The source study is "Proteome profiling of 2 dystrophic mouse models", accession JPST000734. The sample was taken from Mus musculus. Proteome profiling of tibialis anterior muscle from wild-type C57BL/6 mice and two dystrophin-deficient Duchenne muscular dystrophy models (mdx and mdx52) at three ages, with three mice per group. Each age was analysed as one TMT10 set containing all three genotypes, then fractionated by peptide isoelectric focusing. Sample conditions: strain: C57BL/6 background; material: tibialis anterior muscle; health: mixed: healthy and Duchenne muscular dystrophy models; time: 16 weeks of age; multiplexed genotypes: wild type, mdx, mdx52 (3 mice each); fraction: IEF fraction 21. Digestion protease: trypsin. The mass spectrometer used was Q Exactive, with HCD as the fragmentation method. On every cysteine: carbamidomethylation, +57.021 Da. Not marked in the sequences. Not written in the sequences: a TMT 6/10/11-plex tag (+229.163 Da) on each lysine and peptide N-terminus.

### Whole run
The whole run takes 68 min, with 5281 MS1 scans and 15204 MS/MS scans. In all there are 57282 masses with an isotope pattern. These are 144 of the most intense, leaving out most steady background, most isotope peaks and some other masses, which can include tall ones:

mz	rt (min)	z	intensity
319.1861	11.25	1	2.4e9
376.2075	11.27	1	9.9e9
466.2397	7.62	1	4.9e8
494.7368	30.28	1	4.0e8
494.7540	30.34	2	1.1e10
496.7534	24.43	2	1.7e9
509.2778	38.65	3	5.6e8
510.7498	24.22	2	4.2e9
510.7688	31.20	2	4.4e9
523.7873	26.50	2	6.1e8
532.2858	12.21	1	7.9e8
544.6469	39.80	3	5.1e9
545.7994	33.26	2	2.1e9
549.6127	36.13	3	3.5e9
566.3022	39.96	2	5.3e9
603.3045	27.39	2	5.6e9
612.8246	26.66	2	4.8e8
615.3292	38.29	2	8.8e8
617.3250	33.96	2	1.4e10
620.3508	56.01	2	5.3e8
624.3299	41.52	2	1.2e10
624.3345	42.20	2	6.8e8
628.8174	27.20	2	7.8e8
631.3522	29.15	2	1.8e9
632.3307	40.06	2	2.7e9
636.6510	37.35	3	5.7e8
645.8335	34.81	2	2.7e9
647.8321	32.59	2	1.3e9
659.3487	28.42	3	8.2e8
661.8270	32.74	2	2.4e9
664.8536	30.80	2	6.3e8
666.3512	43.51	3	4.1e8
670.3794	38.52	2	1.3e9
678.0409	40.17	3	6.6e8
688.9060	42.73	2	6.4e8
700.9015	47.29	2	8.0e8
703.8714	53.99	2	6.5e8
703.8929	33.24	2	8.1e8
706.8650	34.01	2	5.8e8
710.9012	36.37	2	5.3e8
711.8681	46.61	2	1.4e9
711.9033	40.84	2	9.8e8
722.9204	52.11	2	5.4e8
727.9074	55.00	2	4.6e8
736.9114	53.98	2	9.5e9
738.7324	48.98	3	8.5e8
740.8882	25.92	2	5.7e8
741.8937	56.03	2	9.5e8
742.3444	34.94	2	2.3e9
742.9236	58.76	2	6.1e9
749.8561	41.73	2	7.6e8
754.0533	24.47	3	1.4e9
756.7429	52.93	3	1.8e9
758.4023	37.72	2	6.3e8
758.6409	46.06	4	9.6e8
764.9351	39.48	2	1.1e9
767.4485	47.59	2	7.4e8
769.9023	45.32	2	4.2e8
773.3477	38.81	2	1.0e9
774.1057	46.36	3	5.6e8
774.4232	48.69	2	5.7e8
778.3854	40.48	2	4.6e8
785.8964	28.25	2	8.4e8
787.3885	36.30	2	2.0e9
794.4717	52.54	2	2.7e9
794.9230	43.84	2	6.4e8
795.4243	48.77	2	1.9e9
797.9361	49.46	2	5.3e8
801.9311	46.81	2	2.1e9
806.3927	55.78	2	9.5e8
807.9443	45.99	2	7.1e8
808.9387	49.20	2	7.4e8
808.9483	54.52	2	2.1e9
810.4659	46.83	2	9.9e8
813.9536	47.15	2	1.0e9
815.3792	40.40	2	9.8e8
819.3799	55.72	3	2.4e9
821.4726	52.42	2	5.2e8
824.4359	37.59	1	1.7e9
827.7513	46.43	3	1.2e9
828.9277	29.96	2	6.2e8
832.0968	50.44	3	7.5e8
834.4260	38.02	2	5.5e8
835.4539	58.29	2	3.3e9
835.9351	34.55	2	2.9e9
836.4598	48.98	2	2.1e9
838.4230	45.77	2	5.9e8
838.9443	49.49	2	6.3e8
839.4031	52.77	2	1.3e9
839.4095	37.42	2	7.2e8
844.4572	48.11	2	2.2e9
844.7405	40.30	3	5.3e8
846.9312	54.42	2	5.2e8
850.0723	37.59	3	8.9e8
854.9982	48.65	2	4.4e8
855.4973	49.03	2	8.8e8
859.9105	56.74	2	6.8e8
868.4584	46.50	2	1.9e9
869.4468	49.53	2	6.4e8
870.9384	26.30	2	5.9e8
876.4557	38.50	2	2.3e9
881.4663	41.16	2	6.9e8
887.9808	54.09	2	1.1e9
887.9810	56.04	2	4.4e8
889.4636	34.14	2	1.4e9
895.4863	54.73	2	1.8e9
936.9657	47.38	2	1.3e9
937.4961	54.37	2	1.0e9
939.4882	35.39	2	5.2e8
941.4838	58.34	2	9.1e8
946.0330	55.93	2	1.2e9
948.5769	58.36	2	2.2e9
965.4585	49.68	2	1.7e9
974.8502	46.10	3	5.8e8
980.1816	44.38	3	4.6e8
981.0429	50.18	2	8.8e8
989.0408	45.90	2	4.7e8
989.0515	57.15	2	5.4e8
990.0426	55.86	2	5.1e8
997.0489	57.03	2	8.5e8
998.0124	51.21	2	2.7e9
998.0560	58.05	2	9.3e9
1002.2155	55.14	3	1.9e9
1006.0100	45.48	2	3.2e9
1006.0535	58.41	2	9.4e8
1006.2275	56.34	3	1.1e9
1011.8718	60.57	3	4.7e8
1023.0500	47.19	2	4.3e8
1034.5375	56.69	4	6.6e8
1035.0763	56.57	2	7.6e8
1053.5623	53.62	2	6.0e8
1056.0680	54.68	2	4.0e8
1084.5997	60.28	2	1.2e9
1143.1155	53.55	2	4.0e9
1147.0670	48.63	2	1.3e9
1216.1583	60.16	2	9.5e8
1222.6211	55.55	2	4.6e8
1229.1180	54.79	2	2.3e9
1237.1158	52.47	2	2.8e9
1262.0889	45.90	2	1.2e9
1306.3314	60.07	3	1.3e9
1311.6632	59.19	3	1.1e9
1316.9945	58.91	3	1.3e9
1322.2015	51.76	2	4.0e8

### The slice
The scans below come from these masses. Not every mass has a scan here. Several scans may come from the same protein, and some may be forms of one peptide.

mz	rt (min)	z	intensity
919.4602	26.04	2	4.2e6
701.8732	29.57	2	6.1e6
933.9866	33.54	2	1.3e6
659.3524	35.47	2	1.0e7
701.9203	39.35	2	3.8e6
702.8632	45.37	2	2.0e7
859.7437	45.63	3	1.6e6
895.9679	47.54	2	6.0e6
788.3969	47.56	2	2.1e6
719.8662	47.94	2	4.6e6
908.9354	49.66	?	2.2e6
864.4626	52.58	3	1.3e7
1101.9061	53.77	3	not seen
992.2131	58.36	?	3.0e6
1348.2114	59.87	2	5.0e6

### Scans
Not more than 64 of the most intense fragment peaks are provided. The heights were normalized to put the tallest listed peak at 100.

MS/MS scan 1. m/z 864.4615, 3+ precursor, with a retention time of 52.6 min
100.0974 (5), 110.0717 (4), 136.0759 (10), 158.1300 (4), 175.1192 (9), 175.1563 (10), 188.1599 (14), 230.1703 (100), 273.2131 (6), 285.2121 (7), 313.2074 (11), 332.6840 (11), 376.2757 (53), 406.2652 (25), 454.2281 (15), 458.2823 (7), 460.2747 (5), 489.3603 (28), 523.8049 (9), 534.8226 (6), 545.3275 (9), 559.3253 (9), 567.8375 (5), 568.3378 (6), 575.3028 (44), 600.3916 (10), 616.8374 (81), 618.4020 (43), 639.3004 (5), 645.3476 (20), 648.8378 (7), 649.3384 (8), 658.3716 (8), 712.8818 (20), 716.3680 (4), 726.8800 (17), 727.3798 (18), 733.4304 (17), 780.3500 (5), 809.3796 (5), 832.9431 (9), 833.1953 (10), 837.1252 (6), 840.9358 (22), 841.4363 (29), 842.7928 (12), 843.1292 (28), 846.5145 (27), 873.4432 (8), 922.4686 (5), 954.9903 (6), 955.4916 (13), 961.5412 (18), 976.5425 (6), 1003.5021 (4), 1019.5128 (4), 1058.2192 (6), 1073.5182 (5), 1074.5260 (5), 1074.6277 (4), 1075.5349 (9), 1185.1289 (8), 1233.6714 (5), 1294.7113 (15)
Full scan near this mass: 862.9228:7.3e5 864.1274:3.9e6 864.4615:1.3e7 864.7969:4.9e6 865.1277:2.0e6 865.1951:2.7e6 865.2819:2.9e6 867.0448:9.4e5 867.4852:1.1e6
Interpretation: M[Oxidation]FDKNADGYIDLDELK as its M+1 isotope - very strong, 99%
Assignments:
100.0974 5 ?
110.0717 4 ?
136.0759 10 imm. Y
158.1300 4 ?
175.1192 9 ?
175.1563 10 ?
188.1599 14 ?
230.1703 100 cleaved tag
273.2131 6 ?
285.2121 7 ?
313.2074 11 ?
332.6840 11 ?
376.2757 53 y1+
406.2652 25 ?
454.2281 15 ?
458.2823 7 ?
460.2747 5 b2-CH4SO+
489.3603 28 y2+
523.8049 9 ?
534.8226 6 ?
545.3275 9 ?
559.3253 9 ?
567.8375 5 ?
568.3378 6 ?
575.3028 44 b3-CH4SO+
600.3916 10 y3-H2O+
616.8374 81 ?
618.4020 43 y3+
639.3004 5 b3+
645.3476 20 ?
648.8378 7 b7++
649.3384 8 b7++ isotope
658.3716 8 internal DKNA
712.8818 20 ?
716.3680 4 ?
726.8800 17 ?
727.3798 18 ?
733.4304 17 y4+
780.3500 5 ?
809.3796 5 ?
832.9431 9 ?
833.1953 10 ?
837.1252 6 ?
840.9358 22 ?
841.4363 29 ?
842.7928 12 precursor-CH4SO+++
843.1292 28 precursor-CH4SO+++ isotope
846.5145 27 y5+
873.4432 8 ?
922.4686 5 ?
954.9903 6 ?
955.4916 13 ?
961.5412 18 y6+
976.5425 6 y13++
1003.5021 4 ?
1019.5128 4 ?
1058.2192 6 ?
1073.5182 5 ?
1074.5260 5 ?
1074.6277 4 y7+
1075.5349 9 ?
1185.1289 8 ?
1233.6714 5 ?
1294.7113 15 y9+

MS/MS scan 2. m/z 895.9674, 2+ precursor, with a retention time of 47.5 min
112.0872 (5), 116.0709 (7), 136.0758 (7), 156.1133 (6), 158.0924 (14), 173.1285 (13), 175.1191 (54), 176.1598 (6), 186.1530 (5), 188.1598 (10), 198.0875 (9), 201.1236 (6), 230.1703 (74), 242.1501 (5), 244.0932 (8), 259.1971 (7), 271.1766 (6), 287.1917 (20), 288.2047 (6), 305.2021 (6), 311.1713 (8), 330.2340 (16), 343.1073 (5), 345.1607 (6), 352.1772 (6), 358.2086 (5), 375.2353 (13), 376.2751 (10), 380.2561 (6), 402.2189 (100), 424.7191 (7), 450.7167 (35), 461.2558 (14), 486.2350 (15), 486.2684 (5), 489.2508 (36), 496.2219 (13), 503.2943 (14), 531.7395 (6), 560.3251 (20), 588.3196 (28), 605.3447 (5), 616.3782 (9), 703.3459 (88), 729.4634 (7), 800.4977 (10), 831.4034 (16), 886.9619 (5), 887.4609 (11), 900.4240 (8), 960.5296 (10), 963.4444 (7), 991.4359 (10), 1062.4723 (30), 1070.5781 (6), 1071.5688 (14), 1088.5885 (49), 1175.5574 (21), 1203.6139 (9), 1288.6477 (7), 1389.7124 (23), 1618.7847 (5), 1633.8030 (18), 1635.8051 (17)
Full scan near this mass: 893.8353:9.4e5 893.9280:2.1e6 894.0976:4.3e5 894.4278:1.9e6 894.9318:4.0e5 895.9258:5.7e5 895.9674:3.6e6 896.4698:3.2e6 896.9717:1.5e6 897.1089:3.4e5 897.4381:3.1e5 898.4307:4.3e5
Interpretation: GDSVDQCALIQSIR - very strong, 99%
Assignments:
112.0872 5 imm. R-NH3
116.0709 7 ?
136.0758 7 ?
156.1133 6 ?
158.0924 14 y1-NH3+
173.1285 13 internal SI-CO
175.1191 54 y1+
176.1598 6 ?
186.1530 5 ?
188.1598 10 ?
198.0875 9 ?
201.1236 6 internal SI
230.1703 74 cleaved tag
242.1501 5 internal IQ
244.0932 8 internal DQ
259.1971 7 a1+
271.1766 6 y2-NH3+
287.1917 20 b1+
288.2047 6 y2+
305.2021 6 ?
311.1713 8 ?
330.2340 16 ?
343.1073 5 ?
345.1607 6 internal CAL
352.1772 6 ?
358.2086 5 y3-NH3+
375.2353 13 y3+
376.2751 10 ?
380.2561 6 ?
402.2189 100 b2+
424.7191 7 ?
450.7167 35 ?
461.2558 14 a3+
486.2350 15 ?
486.2684 5 y4-NH3+
489.2508 36 b3+
496.2219 13 ?
503.2943 14 y4+
531.7395 6 ?
560.3251 20 a4+
588.3196 28 b4+
605.3447 5 ?
616.3782 9 y5+
703.3459 88 b5+
729.4634 7 y6+
800.4977 10 y7+
831.4034 16 b6+
886.9619 5 precursor-H2O++
887.4609 11 precursor-NH3++
900.4240 8 ?
960.5296 10 y8+
963.4444 7 a7+
991.4359 10 b7+
1062.4723 30 b8+
1070.5781 6 y9-H2O+
1071.5688 14 y9-NH3+
1088.5885 49 y9+
1175.5574 21 b9+
1203.6139 9 y10+
1288.6477 7 b10+
1389.7124 23 y12+
1618.7847 5 ?
1633.8030 18 ?
1635.8051 17 ?

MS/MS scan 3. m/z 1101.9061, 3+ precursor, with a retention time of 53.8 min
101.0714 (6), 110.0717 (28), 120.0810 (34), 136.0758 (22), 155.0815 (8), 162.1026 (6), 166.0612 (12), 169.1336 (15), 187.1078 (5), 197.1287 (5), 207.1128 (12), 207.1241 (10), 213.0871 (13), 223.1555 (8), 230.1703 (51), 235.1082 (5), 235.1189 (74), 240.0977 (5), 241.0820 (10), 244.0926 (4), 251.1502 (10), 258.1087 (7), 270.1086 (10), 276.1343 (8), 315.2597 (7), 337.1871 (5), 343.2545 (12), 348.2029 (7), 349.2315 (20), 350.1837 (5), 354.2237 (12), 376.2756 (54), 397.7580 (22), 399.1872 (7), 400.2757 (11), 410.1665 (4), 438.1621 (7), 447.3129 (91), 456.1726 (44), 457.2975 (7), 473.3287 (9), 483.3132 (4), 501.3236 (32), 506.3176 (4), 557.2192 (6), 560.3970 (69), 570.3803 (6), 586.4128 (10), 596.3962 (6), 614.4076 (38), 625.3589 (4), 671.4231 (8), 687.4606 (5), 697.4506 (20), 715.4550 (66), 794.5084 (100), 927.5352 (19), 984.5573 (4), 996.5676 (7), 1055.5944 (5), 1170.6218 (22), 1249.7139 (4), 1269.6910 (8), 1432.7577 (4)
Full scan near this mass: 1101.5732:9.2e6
Interpretation: LGTITPDGADVYSFQEEGPVSDPHLAK as its M+2 isotope - very strong, 98%
Assignments:
101.0714 6 imm. Q
110.0717 28 imm. H
120.0810 34 imm. F
136.0758 22 imm. Y
155.0815 8 internal GP
162.1026 6 ?
166.0612 12 ?
169.1336 15 internal PV-CO
187.1078 5 internal VS
197.1287 5 internal PV
207.1128 12 internal SF-CO
207.1241 10 internal PH-CO
213.0871 13 internal PD
223.1555 8 internal HL-CO
230.1703 51 cleaved tag
235.1082 5 internal SF
235.1189 74 internal PH
240.0977 5 internal QE-H2O
241.0820 10 ?
244.0926 4 internal DGA
251.1502 10 internal HL
258.1087 7 internal QE
270.1086 10 internal PDG
276.1343 8 internal FQ
315.2597 7 a1+
337.1871 5 ?
343.2545 12 b1+
348.2029 7 internal PHL
349.2315 20 y4++
350.1837 5 ?
354.2237 12 ?
376.2756 54 y1+
397.7580 22 y5++
399.1872 7 internal PVSD
400.2757 11 b2+
410.1665 4 ?
438.1621 7 ?
447.3129 91 y2+
456.1726 44 internal PDGAD
457.2975 7 ?
473.3287 9 a3+
483.3132 4 b3-H2O+
501.3236 32 b3+
506.3176 4 ?
557.2192 6 ?
560.3970 69 y3+
570.3803 6 ?
586.4128 10 a4+
596.3962 6 b4-H2O+
614.4076 38 b4+
625.3589 4 y10++
671.4231 8 ?
687.4606 5 a5+
697.4506 20 y4+
715.4550 66 b5+
794.5084 100 y5+
927.5352 19 b7+
984.5573 4 b8+
996.5676 7 y7+
1055.5944 5 b9+
1170.6218 22 b10+
1249.7139 4 y10+
1269.6910 8 b11+
1432.7577 4 b12+

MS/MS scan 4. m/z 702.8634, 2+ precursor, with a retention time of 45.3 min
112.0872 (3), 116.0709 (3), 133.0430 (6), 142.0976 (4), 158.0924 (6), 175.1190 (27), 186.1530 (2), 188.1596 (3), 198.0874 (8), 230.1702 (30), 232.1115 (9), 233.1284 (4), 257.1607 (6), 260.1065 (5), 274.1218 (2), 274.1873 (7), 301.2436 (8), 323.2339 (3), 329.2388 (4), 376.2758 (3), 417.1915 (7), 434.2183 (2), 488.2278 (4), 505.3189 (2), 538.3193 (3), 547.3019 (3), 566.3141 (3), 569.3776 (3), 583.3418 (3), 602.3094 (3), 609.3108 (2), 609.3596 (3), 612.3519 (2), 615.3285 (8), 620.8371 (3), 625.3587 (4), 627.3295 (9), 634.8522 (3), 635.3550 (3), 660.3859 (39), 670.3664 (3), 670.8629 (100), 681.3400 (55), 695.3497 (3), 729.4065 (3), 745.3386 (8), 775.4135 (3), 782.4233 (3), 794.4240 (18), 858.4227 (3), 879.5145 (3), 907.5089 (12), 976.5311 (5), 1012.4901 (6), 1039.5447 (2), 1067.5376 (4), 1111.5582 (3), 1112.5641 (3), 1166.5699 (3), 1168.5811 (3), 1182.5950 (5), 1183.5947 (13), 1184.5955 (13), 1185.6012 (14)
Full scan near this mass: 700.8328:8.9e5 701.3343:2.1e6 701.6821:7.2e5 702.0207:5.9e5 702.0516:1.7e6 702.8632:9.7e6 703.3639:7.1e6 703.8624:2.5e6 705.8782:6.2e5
Interpretation: VD[Dehydrated]GM[Oxidation]DILCVR - moderate, 80% or VDGM[Oxidation]D[Dehydrated]ILCVR - very weak, 5%
The fragments leave the site open.
Assignments for the first candidate:
112.0872 3 imm. R-NH3
116.0709 3 ?
133.0430 6 imm. C(cam)
142.0976 4 ?
158.0924 6 y1-NH3+
175.1190 27 y1+
186.1530 2 ?
188.1596 3 ?
198.0874 8 ?
230.1702 30 cleaved tag
232.1115 9 ?
233.1284 4 ?
257.1607 6 y2-NH3+
260.1065 5 ?
274.1218 2 ?
274.1873 7 y2+
301.2436 8 a1+
323.2339 3 ?
329.2388 4 b1+
376.2758 3 ?
417.1915 7 y3-NH3+
434.2183 2 y3+
488.2278 4 ?
505.3189 2 ?
538.3193 3 ?
547.3019 3 y4+
566.3141 3 b4-CH4SO+
569.3776 3 ?
583.3418 3 ?
602.3094 3 ?
609.3108 2 ?
609.3596 3 ?
612.3519 2 ?
615.3285 8 ?
620.8371 3 ?
625.3587 4 ?
627.3295 9 ?
634.8522 3 ?
635.3550 3 ?
660.3859 39 y5+
670.3664 3 ?
670.8629 100 precursor-CH4SO++
681.3400 55 b5-CH4SO+
695.3497 3 ?
729.4065 3 ?
745.3386 8 b5+
775.4135 3 y6+
782.4233 3 ?
794.4240 18 b6-CH4SO+
858.4227 3 b6+
879.5145 3 ?
907.5089 12 b7-CH4SO+
976.5311 5 ?
1012.4901 6 y9-CH4SO+
1039.5447 2 ?
1067.5376 4 b8-CH4SO+
1111.5582 3 ?
1112.5641 3 ?
1166.5699 3 ?
1168.5811 3 ?
1182.5950 5 ?
1183.5947 13 ?
1184.5955 13 ?
1185.6012 14 ?

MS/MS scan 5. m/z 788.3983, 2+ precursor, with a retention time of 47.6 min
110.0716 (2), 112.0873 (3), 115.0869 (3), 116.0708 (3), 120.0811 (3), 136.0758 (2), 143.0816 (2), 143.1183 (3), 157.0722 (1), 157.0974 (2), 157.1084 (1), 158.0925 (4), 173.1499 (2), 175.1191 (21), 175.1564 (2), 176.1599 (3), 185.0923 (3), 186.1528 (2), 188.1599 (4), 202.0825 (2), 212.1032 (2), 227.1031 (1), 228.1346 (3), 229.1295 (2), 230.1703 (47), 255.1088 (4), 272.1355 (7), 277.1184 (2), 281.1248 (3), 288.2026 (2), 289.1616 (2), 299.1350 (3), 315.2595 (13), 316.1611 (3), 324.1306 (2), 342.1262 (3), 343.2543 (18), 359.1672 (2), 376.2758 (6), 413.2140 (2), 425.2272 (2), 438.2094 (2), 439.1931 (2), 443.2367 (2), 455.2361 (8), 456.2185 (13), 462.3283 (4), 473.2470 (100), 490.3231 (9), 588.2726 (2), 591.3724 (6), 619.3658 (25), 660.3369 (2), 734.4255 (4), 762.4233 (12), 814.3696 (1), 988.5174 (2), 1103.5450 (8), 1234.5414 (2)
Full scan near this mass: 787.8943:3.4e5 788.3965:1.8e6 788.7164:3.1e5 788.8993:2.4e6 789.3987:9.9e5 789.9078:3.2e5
Interpretation: LFEE[Methyl]PEDPSNR - strong, 90%
Assignments:
110.0716 2 ?
112.0873 3 imm. R-NH3
115.0869 3 ?
116.0708 3 ?
120.0811 3 imm. F
136.0758 2 ?
143.0816 2 ?
143.1183 3 ?
157.0722 1 ?
157.0974 2 internal PS-CO
157.1084 1 y1-H2O+
158.0925 4 y1-NH3+
173.1499 2 ?
175.1191 21 y1+
175.1564 2 ?
176.1599 3 ?
185.0923 3 internal PS
186.1528 2 ?
188.1599 4 ?
202.0825 2 internal SN
212.1032 2 ?
227.1031 1 internal PE
228.1346 3 ?
229.1295 2 ?
230.1703 47 cleaved tag
255.1088 4 ?
272.1355 7 y2-NH3+
277.1184 2 internal FE
281.1248 3 internal PSN-H2O
288.2026 2 ?
289.1616 2 y2+
299.1350 3 internal PSN
315.2595 13 a1+
316.1611 3 ?
324.1306 2 ?
342.1262 3 ?
343.2543 18 b1+
359.1672 2 ?
376.2758 6 ?
413.2140 2 ?
425.2272 2 ?
438.2094 2 ?
439.1931 2 ?
443.2367 2 ?
455.2361 8 y4-H2O+
456.2185 13 y4-NH3+
462.3283 4 a2+
473.2470 100 y4+
490.3231 9 b2+
588.2726 2 y5+
591.3724 6 a3+
619.3658 25 b3+
660.3369 2 ?
734.4255 4 a4+
762.4233 12 b4+
814.3696 1 y7+
988.5174 2 b6+
1103.5450 8 b7+
1234.5414 2 ?

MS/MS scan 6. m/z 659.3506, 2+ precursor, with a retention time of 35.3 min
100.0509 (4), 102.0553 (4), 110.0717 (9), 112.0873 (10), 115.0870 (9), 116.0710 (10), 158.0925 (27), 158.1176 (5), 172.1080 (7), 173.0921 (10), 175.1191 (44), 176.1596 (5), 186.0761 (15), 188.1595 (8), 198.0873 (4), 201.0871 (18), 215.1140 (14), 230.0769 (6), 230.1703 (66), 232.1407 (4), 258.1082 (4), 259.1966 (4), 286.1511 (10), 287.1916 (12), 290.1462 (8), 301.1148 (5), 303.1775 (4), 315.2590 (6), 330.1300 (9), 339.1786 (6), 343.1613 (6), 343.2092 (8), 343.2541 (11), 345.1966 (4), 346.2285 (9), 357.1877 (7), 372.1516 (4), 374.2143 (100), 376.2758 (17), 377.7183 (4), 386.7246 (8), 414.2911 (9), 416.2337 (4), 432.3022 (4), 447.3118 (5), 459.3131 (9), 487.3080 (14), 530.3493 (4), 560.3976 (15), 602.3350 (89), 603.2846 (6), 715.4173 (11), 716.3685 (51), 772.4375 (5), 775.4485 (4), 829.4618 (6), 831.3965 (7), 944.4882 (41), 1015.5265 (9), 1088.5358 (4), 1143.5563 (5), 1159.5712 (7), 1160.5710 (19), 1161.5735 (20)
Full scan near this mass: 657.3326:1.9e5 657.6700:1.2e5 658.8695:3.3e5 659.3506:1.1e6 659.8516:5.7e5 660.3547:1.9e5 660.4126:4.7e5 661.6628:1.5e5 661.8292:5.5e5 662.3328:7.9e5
Interpretation: GSLDLGGDAAGR - very strong, 99%
Assignments:
100.0509 4 ?
102.0553 4 ?
110.0717 9 ?
112.0873 10 imm. R-NH3
115.0870 9 ?
116.0710 10 ?
158.0925 27 y1-NH3+
158.1176 5 ?
172.1080 7 ?
173.0921 10 ?
175.1191 44 y1+
176.1596 5 ?
186.0761 15 ?
188.1595 8 ?
198.0873 4 ?
201.0871 18 ?
215.1140 14 y2-NH3+
230.0769 6 internal GGD
230.1703 66 cleaved tag
232.1407 4 y2+
258.1082 4 internal DAA
259.1966 4 a1+
286.1511 10 y3-NH3+
287.1916 12 b1+
290.1462 8 ?
301.1148 5 internal GGDA
303.1775 4 y3+
315.2590 6 ?
330.1300 9 ?
339.1786 6 ?
343.1613 6 internal DLGG
343.2092 8 ?
343.2541 11 ?
345.1966 4 ?
346.2285 9 a2+
357.1877 7 y4-NH3+
372.1516 4 ?
374.2143 100 y4+
376.2758 17 ?
377.7183 4 ?
386.7246 8 ?
414.2911 9 ?
416.2337 4 ?
432.3022 4 ?
447.3118 5 ?
459.3131 9 a3+
487.3080 14 b3+
530.3493 4 ?
560.3976 15 ?
602.3350 89 b4+
603.2846 6 y7+
715.4173 11 b5+
716.3685 51 y8+
772.4375 5 b6+
775.4485 4 ?
829.4618 6 b7+
831.3965 7 y9+
944.4882 41 b8+
1015.5265 9 b9+
1088.5358 4 ?
1143.5563 5 ?
1159.5712 7 ?
1160.5710 19 ?
1161.5735 20 ?

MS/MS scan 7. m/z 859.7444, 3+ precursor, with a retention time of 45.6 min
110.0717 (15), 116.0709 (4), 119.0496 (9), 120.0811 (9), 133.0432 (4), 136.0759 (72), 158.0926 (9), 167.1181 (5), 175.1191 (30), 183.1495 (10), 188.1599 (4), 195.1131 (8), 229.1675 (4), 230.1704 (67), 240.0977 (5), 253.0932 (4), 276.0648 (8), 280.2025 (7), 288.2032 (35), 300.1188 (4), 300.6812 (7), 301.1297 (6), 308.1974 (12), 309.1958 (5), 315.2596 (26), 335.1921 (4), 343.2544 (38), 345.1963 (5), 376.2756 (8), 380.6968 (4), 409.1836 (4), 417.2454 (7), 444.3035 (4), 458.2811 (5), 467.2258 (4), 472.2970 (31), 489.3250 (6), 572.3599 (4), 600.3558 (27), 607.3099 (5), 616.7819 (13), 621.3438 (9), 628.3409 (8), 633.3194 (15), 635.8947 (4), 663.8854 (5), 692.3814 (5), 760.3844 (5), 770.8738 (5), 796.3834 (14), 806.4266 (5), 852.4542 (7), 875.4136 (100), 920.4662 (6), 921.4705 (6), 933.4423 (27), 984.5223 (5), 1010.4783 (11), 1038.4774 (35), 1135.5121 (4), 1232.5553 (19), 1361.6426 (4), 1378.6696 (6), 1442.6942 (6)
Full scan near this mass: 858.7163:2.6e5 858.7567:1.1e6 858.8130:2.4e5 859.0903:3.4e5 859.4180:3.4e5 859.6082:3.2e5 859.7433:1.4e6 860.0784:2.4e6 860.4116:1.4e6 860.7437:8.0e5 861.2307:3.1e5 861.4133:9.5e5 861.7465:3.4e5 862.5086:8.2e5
Interpretation: IEQCDYPPLPSDHYSEELR - very strong, 99%
Assignments:
110.0717 15 imm. H
116.0709 4 ?
119.0496 9 ?
120.0811 9 ?
133.0432 4 imm. C(cam)
136.0759 72 imm. Y
158.0926 9 y1-NH3+
167.1181 5 internal PP-CO
175.1191 30 y1+
183.1495 10 ?
188.1599 4 ?
195.1131 8 internal PP
229.1675 4 ?
230.1704 67 cleaved tag
240.0977 5 ?
253.0932 4 internal DH
276.0648 8 internal CD
280.2025 7 ?
288.2032 35 y2+
300.1188 4 internal PSD
300.6812 7 ?
301.1297 6 internal HY
308.1974 12 internal PPL
309.1958 5 ?
315.2596 26 a1+
335.1921 4 ?
343.2544 38 b1+
345.1963 5 ?
376.2756 8 ?
380.6968 4 ?
409.1836 4 ?
417.2454 7 y3+
444.3035 4 a2+
458.2811 5 ?
467.2258 4 y7++
472.2970 31 b2+
489.3250 6 ?
572.3599 4 a3+
600.3558 27 b3+
607.3099 5 internal PPLPSD
616.7819 13 y10++
621.3438 9 ?
628.3409 8 ?
633.3194 15 y5+
635.8947 4 ?
663.8854 5 ?
692.3814 5 ?
760.3844 5 b4+
770.8738 5 ?
796.3834 14 y6+
806.4266 5 ?
852.4542 7 ?
875.4136 100 b5+
920.4662 6 ?
921.4705 6 ?
933.4423 27 y7+
984.5223 5 ?
1010.4783 11 a6+
1038.4774 35 b6+
1135.5121 4 ?
1232.5553 19 y10+
1361.6426 4 ?
1378.6696 6 ?
1442.6942 6 ?

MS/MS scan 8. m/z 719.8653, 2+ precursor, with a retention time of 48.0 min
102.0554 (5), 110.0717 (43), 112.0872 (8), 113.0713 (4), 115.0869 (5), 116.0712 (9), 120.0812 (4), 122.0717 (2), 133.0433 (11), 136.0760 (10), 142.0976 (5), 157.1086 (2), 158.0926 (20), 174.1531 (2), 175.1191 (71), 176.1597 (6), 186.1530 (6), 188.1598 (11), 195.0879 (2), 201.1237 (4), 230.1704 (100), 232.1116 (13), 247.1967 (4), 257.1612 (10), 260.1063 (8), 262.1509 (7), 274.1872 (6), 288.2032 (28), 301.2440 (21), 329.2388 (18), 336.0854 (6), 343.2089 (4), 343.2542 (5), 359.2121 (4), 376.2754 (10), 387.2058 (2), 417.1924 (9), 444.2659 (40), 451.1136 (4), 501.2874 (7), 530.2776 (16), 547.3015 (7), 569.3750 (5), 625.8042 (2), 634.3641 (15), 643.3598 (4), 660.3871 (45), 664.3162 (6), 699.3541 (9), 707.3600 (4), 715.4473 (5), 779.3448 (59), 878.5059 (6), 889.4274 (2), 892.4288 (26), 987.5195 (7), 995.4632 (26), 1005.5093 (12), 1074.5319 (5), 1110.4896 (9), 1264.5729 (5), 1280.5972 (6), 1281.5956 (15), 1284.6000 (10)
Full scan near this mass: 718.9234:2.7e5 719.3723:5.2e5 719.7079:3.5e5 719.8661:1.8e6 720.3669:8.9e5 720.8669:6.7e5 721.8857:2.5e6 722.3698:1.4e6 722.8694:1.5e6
Interpretation: VDGM[Dioxidation]DILCVR - strong, 90%
Assignments:
102.0554 5 ?
110.0717 43 ?
112.0872 8 imm. R-NH3
113.0713 4 ?
115.0869 5 ?
116.0712 9 ?
120.0812 4 ?
122.0717 2 ?
133.0433 11 imm. C(cam)
136.0760 10 ?
142.0976 5 ?
157.1086 2 y1-H2O+
158.0926 20 y1-NH3+
174.1531 2 ?
175.1191 71 y1+
176.1597 6 ?
186.1530 6 ?
188.1598 11 ?
195.0879 2 ?
201.1237 4 ?
230.1704 100 cleaved tag
232.1116 13 internal CV-CO
247.1967 4 ?
257.1612 10 y2-NH3+
260.1063 8 internal CV
262.1509 7 ?
274.1872 6 y2+
288.2032 28 ?
301.2440 21 a1+
329.2388 18 b1+
336.0854 6 internal DGM[Dioxidation]
343.2089 4 ?
343.2542 5 ?
359.2121 4 ?
376.2754 10 ?
387.2058 2 internal ILC
417.1924 9 y3-NH3+
444.2659 40 b2+
451.1136 4 internal DGM[Dioxidation]D
501.2874 7 b3+
530.2776 16 y4-NH3+
547.3015 7 y4+
569.3750 5 ?
625.8042 2 ?
634.3641 15 ?
643.3598 4 y5-NH3+
660.3871 45 y5+
664.3162 6 b4+
699.3541 9 ?
707.3600 4 ?
715.4473 5 ?
779.3448 59 b5+
878.5059 6 ?
889.4274 2 ?
892.4288 26 b6+
987.5195 7 ?
995.4632 26 y8+
1005.5093 12 b7+
1074.5319 5 ?
1110.4896 9 y9+
1264.5729 5 ?
1280.5972 6 ?
1281.5956 15 ?
1284.6000 10 ?

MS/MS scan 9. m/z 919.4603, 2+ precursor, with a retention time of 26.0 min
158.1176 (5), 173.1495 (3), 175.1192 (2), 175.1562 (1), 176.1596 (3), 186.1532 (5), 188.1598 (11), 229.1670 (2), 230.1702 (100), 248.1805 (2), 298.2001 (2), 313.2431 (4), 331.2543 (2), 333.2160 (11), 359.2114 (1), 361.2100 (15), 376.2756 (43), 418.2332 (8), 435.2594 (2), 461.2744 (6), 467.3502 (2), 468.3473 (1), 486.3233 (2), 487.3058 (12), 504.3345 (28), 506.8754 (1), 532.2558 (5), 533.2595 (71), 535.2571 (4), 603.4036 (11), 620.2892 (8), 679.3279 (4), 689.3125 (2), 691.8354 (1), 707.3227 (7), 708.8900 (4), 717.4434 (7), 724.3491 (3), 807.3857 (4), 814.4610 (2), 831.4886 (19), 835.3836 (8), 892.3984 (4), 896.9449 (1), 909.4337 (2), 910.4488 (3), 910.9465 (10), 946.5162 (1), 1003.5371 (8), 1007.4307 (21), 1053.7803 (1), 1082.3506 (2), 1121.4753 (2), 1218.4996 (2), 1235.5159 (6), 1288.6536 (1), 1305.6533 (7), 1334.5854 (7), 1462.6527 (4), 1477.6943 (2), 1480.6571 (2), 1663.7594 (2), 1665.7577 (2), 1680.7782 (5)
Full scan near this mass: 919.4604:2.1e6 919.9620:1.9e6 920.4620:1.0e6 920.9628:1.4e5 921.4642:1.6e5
Interpretation: MGDSSQGDNNVQK - very strong, 99%
Assignments:
158.1176 5 ?
173.1495 3 ?
175.1192 2 ?
175.1562 1 ?
176.1596 3 ?
186.1532 5 ?
188.1598 11 ?
229.1670 2 ?
230.1702 100 cleaved tag
248.1805 2 ?
298.2001 2 ?
313.2431 4 ?
331.2543 2 ?
333.2160 11 a1+
359.2114 1 ?
361.2100 15 b1+
376.2756 43 y1+
418.2332 8 b2+
435.2594 2 ?
461.2744 6 ?
467.3502 2 ?
468.3473 1 ?
486.3233 2 y2-H2O+
487.3058 12 y2-NH3+
504.3345 28 y2+
506.8754 1 ?
532.2558 5 ?
533.2595 71 b3+
535.2571 4 ?
603.4036 11 y3+
620.2892 8 b4+
679.3279 4 a5+
689.3125 2 b5-H2O+
691.8354 1 ?
707.3227 7 b5+
708.8900 4 ?
717.4434 7 y4+
724.3491 3 ?
807.3857 4 a6+
814.4610 2 y5-NH3+
831.4886 19 y5+
835.3836 8 b6+
892.3984 4 b7+
896.9449 1 ?
909.4337 2 ?
910.4488 3 precursor-H2O++
910.9465 10 precursor-NH3++
946.5162 1 y6+
1003.5371 8 y7+
1007.4307 21 b8+
1053.7803 1 ?
1082.3506 2 ?
1121.4753 2 b9+
1218.4996 2 b10-NH3+
1235.5159 6 b10+
1288.6536 1 ?
1305.6533 7 y10+
1334.5854 7 b11+
1462.6527 4 b12+
1477.6943 2 ?
1480.6571 2 ?
1663.7594 2 ?
1665.7577 2 ?
1680.7782 5 ?

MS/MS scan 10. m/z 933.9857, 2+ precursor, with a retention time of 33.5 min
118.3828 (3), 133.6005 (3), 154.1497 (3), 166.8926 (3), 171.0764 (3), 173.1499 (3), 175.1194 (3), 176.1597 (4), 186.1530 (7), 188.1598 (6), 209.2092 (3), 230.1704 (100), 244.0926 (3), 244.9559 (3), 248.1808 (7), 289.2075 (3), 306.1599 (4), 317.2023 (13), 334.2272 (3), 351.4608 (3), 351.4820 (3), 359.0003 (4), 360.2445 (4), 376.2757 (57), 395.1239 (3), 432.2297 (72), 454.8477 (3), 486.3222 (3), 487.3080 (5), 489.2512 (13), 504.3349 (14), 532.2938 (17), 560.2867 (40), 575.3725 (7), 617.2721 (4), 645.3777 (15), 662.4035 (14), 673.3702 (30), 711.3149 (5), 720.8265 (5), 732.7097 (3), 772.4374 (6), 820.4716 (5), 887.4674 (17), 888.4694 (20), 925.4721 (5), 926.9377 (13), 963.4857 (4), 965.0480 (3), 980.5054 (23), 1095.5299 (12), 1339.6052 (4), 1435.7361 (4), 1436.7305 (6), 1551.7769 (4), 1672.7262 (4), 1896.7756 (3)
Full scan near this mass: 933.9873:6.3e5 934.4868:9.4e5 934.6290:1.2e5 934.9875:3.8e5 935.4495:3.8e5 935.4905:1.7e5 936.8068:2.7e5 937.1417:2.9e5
Interpretation: SDGALVDCGTSAQK - very strong, 99%
Assignments:
118.3828 3 ?
133.6005 3 ?
154.1497 3 ?
166.8926 3 ?
171.0764 3 ?
173.1499 3 ?
175.1194 3 ?
176.1597 4 ?
186.1530 7 ?
188.1598 6 ?
209.2092 3 ?
230.1704 100 cleaved tag
244.0926 3 internal DGA
244.9559 3 ?
248.1808 7 ?
289.2075 3 a1+
306.1599 4 ?
317.2023 13 b1+
334.2272 3 ?
351.4608 3 ?
351.4820 3 ?
359.0003 4 ?
360.2445 4 ?
376.2757 57 y1+
395.1239 3 ?
432.2297 72 b2+
454.8477 3 ?
486.3222 3 y2-H2O+
487.3080 5 y2-NH3+
489.2512 13 b3+
504.3349 14 y2+
532.2938 17 a4+
560.2867 40 b4+
575.3725 7 y3+
617.2721 4 ?
645.3777 15 y4-NH3+
662.4035 14 y4+
673.3702 30 b5+
711.3149 5 ?
720.8265 5 ?
732.7097 3 ?
772.4374 6 b6+
820.4716 5 y6+
887.4674 17 b7+
888.4694 20 b7+ isotope
925.4721 5 precursor-NH3++
926.9377 13 ?
963.4857 4 y7-NH3+
965.0480 3 ?
980.5054 23 y7+
1095.5299 12 y8+
1339.6052 4 ?
1435.7361 4 y12+
1436.7305 6 y12+ isotope
1551.7769 4 ?
1672.7262 4 ?
1896.7756 3 ?

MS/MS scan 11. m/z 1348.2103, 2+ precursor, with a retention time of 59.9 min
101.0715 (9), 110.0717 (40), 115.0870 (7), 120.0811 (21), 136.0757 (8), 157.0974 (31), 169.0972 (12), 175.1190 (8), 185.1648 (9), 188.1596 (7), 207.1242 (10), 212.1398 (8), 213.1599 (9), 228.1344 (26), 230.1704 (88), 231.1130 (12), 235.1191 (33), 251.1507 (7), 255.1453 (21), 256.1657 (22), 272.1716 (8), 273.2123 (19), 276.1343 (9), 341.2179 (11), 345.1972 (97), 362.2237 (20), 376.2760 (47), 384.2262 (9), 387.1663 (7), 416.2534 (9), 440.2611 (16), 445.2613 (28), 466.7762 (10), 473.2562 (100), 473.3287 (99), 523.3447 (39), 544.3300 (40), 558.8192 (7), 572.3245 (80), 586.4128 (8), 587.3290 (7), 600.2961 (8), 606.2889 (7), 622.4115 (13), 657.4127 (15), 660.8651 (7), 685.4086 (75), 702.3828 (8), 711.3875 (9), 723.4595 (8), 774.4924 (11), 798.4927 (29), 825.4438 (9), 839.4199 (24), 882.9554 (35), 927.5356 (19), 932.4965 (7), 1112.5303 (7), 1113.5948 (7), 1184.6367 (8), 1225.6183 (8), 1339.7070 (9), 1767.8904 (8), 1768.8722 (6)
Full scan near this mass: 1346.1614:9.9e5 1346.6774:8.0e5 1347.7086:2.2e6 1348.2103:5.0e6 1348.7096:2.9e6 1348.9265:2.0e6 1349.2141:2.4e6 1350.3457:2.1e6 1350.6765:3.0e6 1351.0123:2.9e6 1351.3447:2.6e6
Interpretation: DQVLLEGEAATLLCLPAACPAPR as its M+1 isotope - very strong, 99%
Assignments:
101.0715 9 imm. Q
110.0717 40 ?
115.0870 7 ?
120.0811 21 ?
136.0757 8 ?
157.0974 31 ?
169.0972 12 internal PA
175.1190 8 y1+
185.1648 9 internal VL-CO
188.1596 7 ?
207.1242 10 ?
212.1398 8 ?
213.1599 9 internal VL
228.1344 26 internal QV
230.1704 88 cleaved tag
231.1130 12 ?
235.1191 33 ?
251.1507 7 ?
255.1453 21 y2-NH3+
256.1657 22 ?
272.1716 8 y2+
273.2123 19 ?
276.1343 9 ?
341.2179 11 internal QVL
345.1972 97 b1+
362.2237 20 ?
376.2760 47 ?
384.2262 9 ?
387.1663 7 ?
416.2534 9 ?
440.2611 16 y4+
445.2613 28 a2+
466.7762 10 ?
473.2562 100 b2+
473.3287 99 ?
523.3447 39 ?
544.3300 40 a3+
558.8192 7 ?
572.3245 80 b3+
586.4128 8 ?
587.3290 7 ?
600.2961 8 y5+
606.2889 7 ?
622.4115 13 ?
657.4127 15 a4+
660.8651 7 ?
685.4086 75 b4+
702.3828 8 ?
711.3875 9 ?
723.4595 8 ?
774.4924 11 ?
798.4927 29 b5+
825.4438 9 ?
839.4199 24 y8+
882.9554 35 ?
927.5356 19 b6+
932.4965 7 ?
1112.5303 7 y10+
1113.5948 7 b8+
1184.6367 8 b9+
1225.6183 8 y11+
1339.7070 9 b11-NH3+
1767.8904 8 y17+
1768.8722 6 ?

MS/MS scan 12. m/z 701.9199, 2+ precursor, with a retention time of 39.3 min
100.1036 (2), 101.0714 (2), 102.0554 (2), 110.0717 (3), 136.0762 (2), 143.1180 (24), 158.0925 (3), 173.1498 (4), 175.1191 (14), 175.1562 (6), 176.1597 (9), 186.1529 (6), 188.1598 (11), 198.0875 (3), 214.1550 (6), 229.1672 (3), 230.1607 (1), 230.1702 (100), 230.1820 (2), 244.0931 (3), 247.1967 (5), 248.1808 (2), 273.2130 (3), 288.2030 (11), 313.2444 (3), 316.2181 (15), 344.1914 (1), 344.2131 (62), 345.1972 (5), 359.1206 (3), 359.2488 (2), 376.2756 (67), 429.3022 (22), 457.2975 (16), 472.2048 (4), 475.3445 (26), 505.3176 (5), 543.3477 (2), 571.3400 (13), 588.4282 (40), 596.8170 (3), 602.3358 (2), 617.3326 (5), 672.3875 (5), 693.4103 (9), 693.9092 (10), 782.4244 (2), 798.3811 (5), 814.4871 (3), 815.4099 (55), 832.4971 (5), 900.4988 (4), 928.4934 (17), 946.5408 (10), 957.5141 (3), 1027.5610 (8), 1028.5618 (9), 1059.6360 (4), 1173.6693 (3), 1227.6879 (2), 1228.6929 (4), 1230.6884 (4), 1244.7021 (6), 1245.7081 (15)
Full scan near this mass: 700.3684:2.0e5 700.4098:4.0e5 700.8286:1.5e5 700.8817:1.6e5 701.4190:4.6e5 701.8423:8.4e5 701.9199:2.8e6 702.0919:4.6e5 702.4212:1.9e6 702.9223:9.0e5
Interpretation: NINEDIVK - very strong, 99%
Assignments:
100.1036 2 ?
101.0714 2 ?
102.0554 2 imm. E
110.0717 3 ?
136.0762 2 ?
143.1180 24 ?
158.0925 3 ?
173.1498 4 ?
175.1191 14 ?
175.1562 6 ?
176.1597 9 ?
186.1529 6 ?
188.1598 11 ?
198.0875 3 ?
214.1550 6 ?
229.1672 3 ?
230.1607 1 ?
230.1702 100 cleaved tag
230.1820 2 ?
244.0931 3 internal NE
247.1967 5 ?
248.1808 2 ?
273.2130 3 ?
288.2030 11 ?
313.2444 3 ?
316.2181 15 a1+
344.1914 1 ?
344.2131 62 b1+
345.1972 5 ?
359.1206 3 internal NED
359.2488 2 y1-NH3+
376.2756 67 y1+
429.3022 22 a2+
457.2975 16 b2+
472.2048 4 internal INED
475.3445 26 y2+
505.3176 5 ?
543.3477 2 a3+
571.3400 13 b3+
588.4282 40 y3+
596.8170 3 ?
602.3358 2 ?
617.3326 5 ?
672.3875 5 ?
693.4103 9 precursor-NH3++
693.9092 10 precursor-NH3++ isotope
782.4244 2 ?
798.3811 5 b5-NH3+
814.4871 3 y5-H2O+
815.4099 55 b5+
832.4971 5 y5+
900.4988 4 a6+
928.4934 17 b6+
946.5408 10 y6+
957.5141 3 ?
1027.5610 8 b7+
1028.5618 9 b7+ isotope
1059.6360 4 ?
1173.6693 3 ?
1227.6879 2 ?
1228.6929 4 ?
1230.6884 4 ?
1244.7021 6 ?
1245.7081 15 ?

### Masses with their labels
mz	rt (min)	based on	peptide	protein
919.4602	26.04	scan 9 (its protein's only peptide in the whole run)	MGDSSQGDNNVQK	Ube3a (rests on one peptide)
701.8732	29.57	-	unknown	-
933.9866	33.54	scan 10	SDGALVDCGTSAQK	Spr
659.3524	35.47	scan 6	GSLDLGGDAAGR	Hnrnpu
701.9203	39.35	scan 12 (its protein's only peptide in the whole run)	NINEDIVK	Cav3 (rests on one peptide)
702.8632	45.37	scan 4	VD[Dehydrated]GM[Oxidation]DILCVR (site uncertain)	Pdha1
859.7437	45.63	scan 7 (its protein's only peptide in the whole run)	IEQCDYPPLPSDHYSEELR	Nek7 (rests on one peptide)
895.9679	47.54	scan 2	GDSVDQCALIQSIR	Col6a3
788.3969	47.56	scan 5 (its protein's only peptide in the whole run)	LFEE[Methyl]PEDPSNR	Ppp2r2a (or a close relative) (rests on one peptide)
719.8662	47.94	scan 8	VDGM[Dioxidation]DILCVR	Pdha1
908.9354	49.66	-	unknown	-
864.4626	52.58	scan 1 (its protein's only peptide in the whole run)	M[Oxidation]FDKNADGYIDLDELK as its M+1 isotope	Tnnc1 (rests on one peptide)
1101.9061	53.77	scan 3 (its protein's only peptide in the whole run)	LGTITPDGADVYSFQEEGPVSDPHLAK as its M+2 isotope	Usp13 (rests on one peptide)
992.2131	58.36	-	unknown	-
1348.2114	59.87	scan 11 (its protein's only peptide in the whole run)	DQVLLEGEAATLLCLPAACPAPR as its M+1 isotope	Speg (rests on one peptide)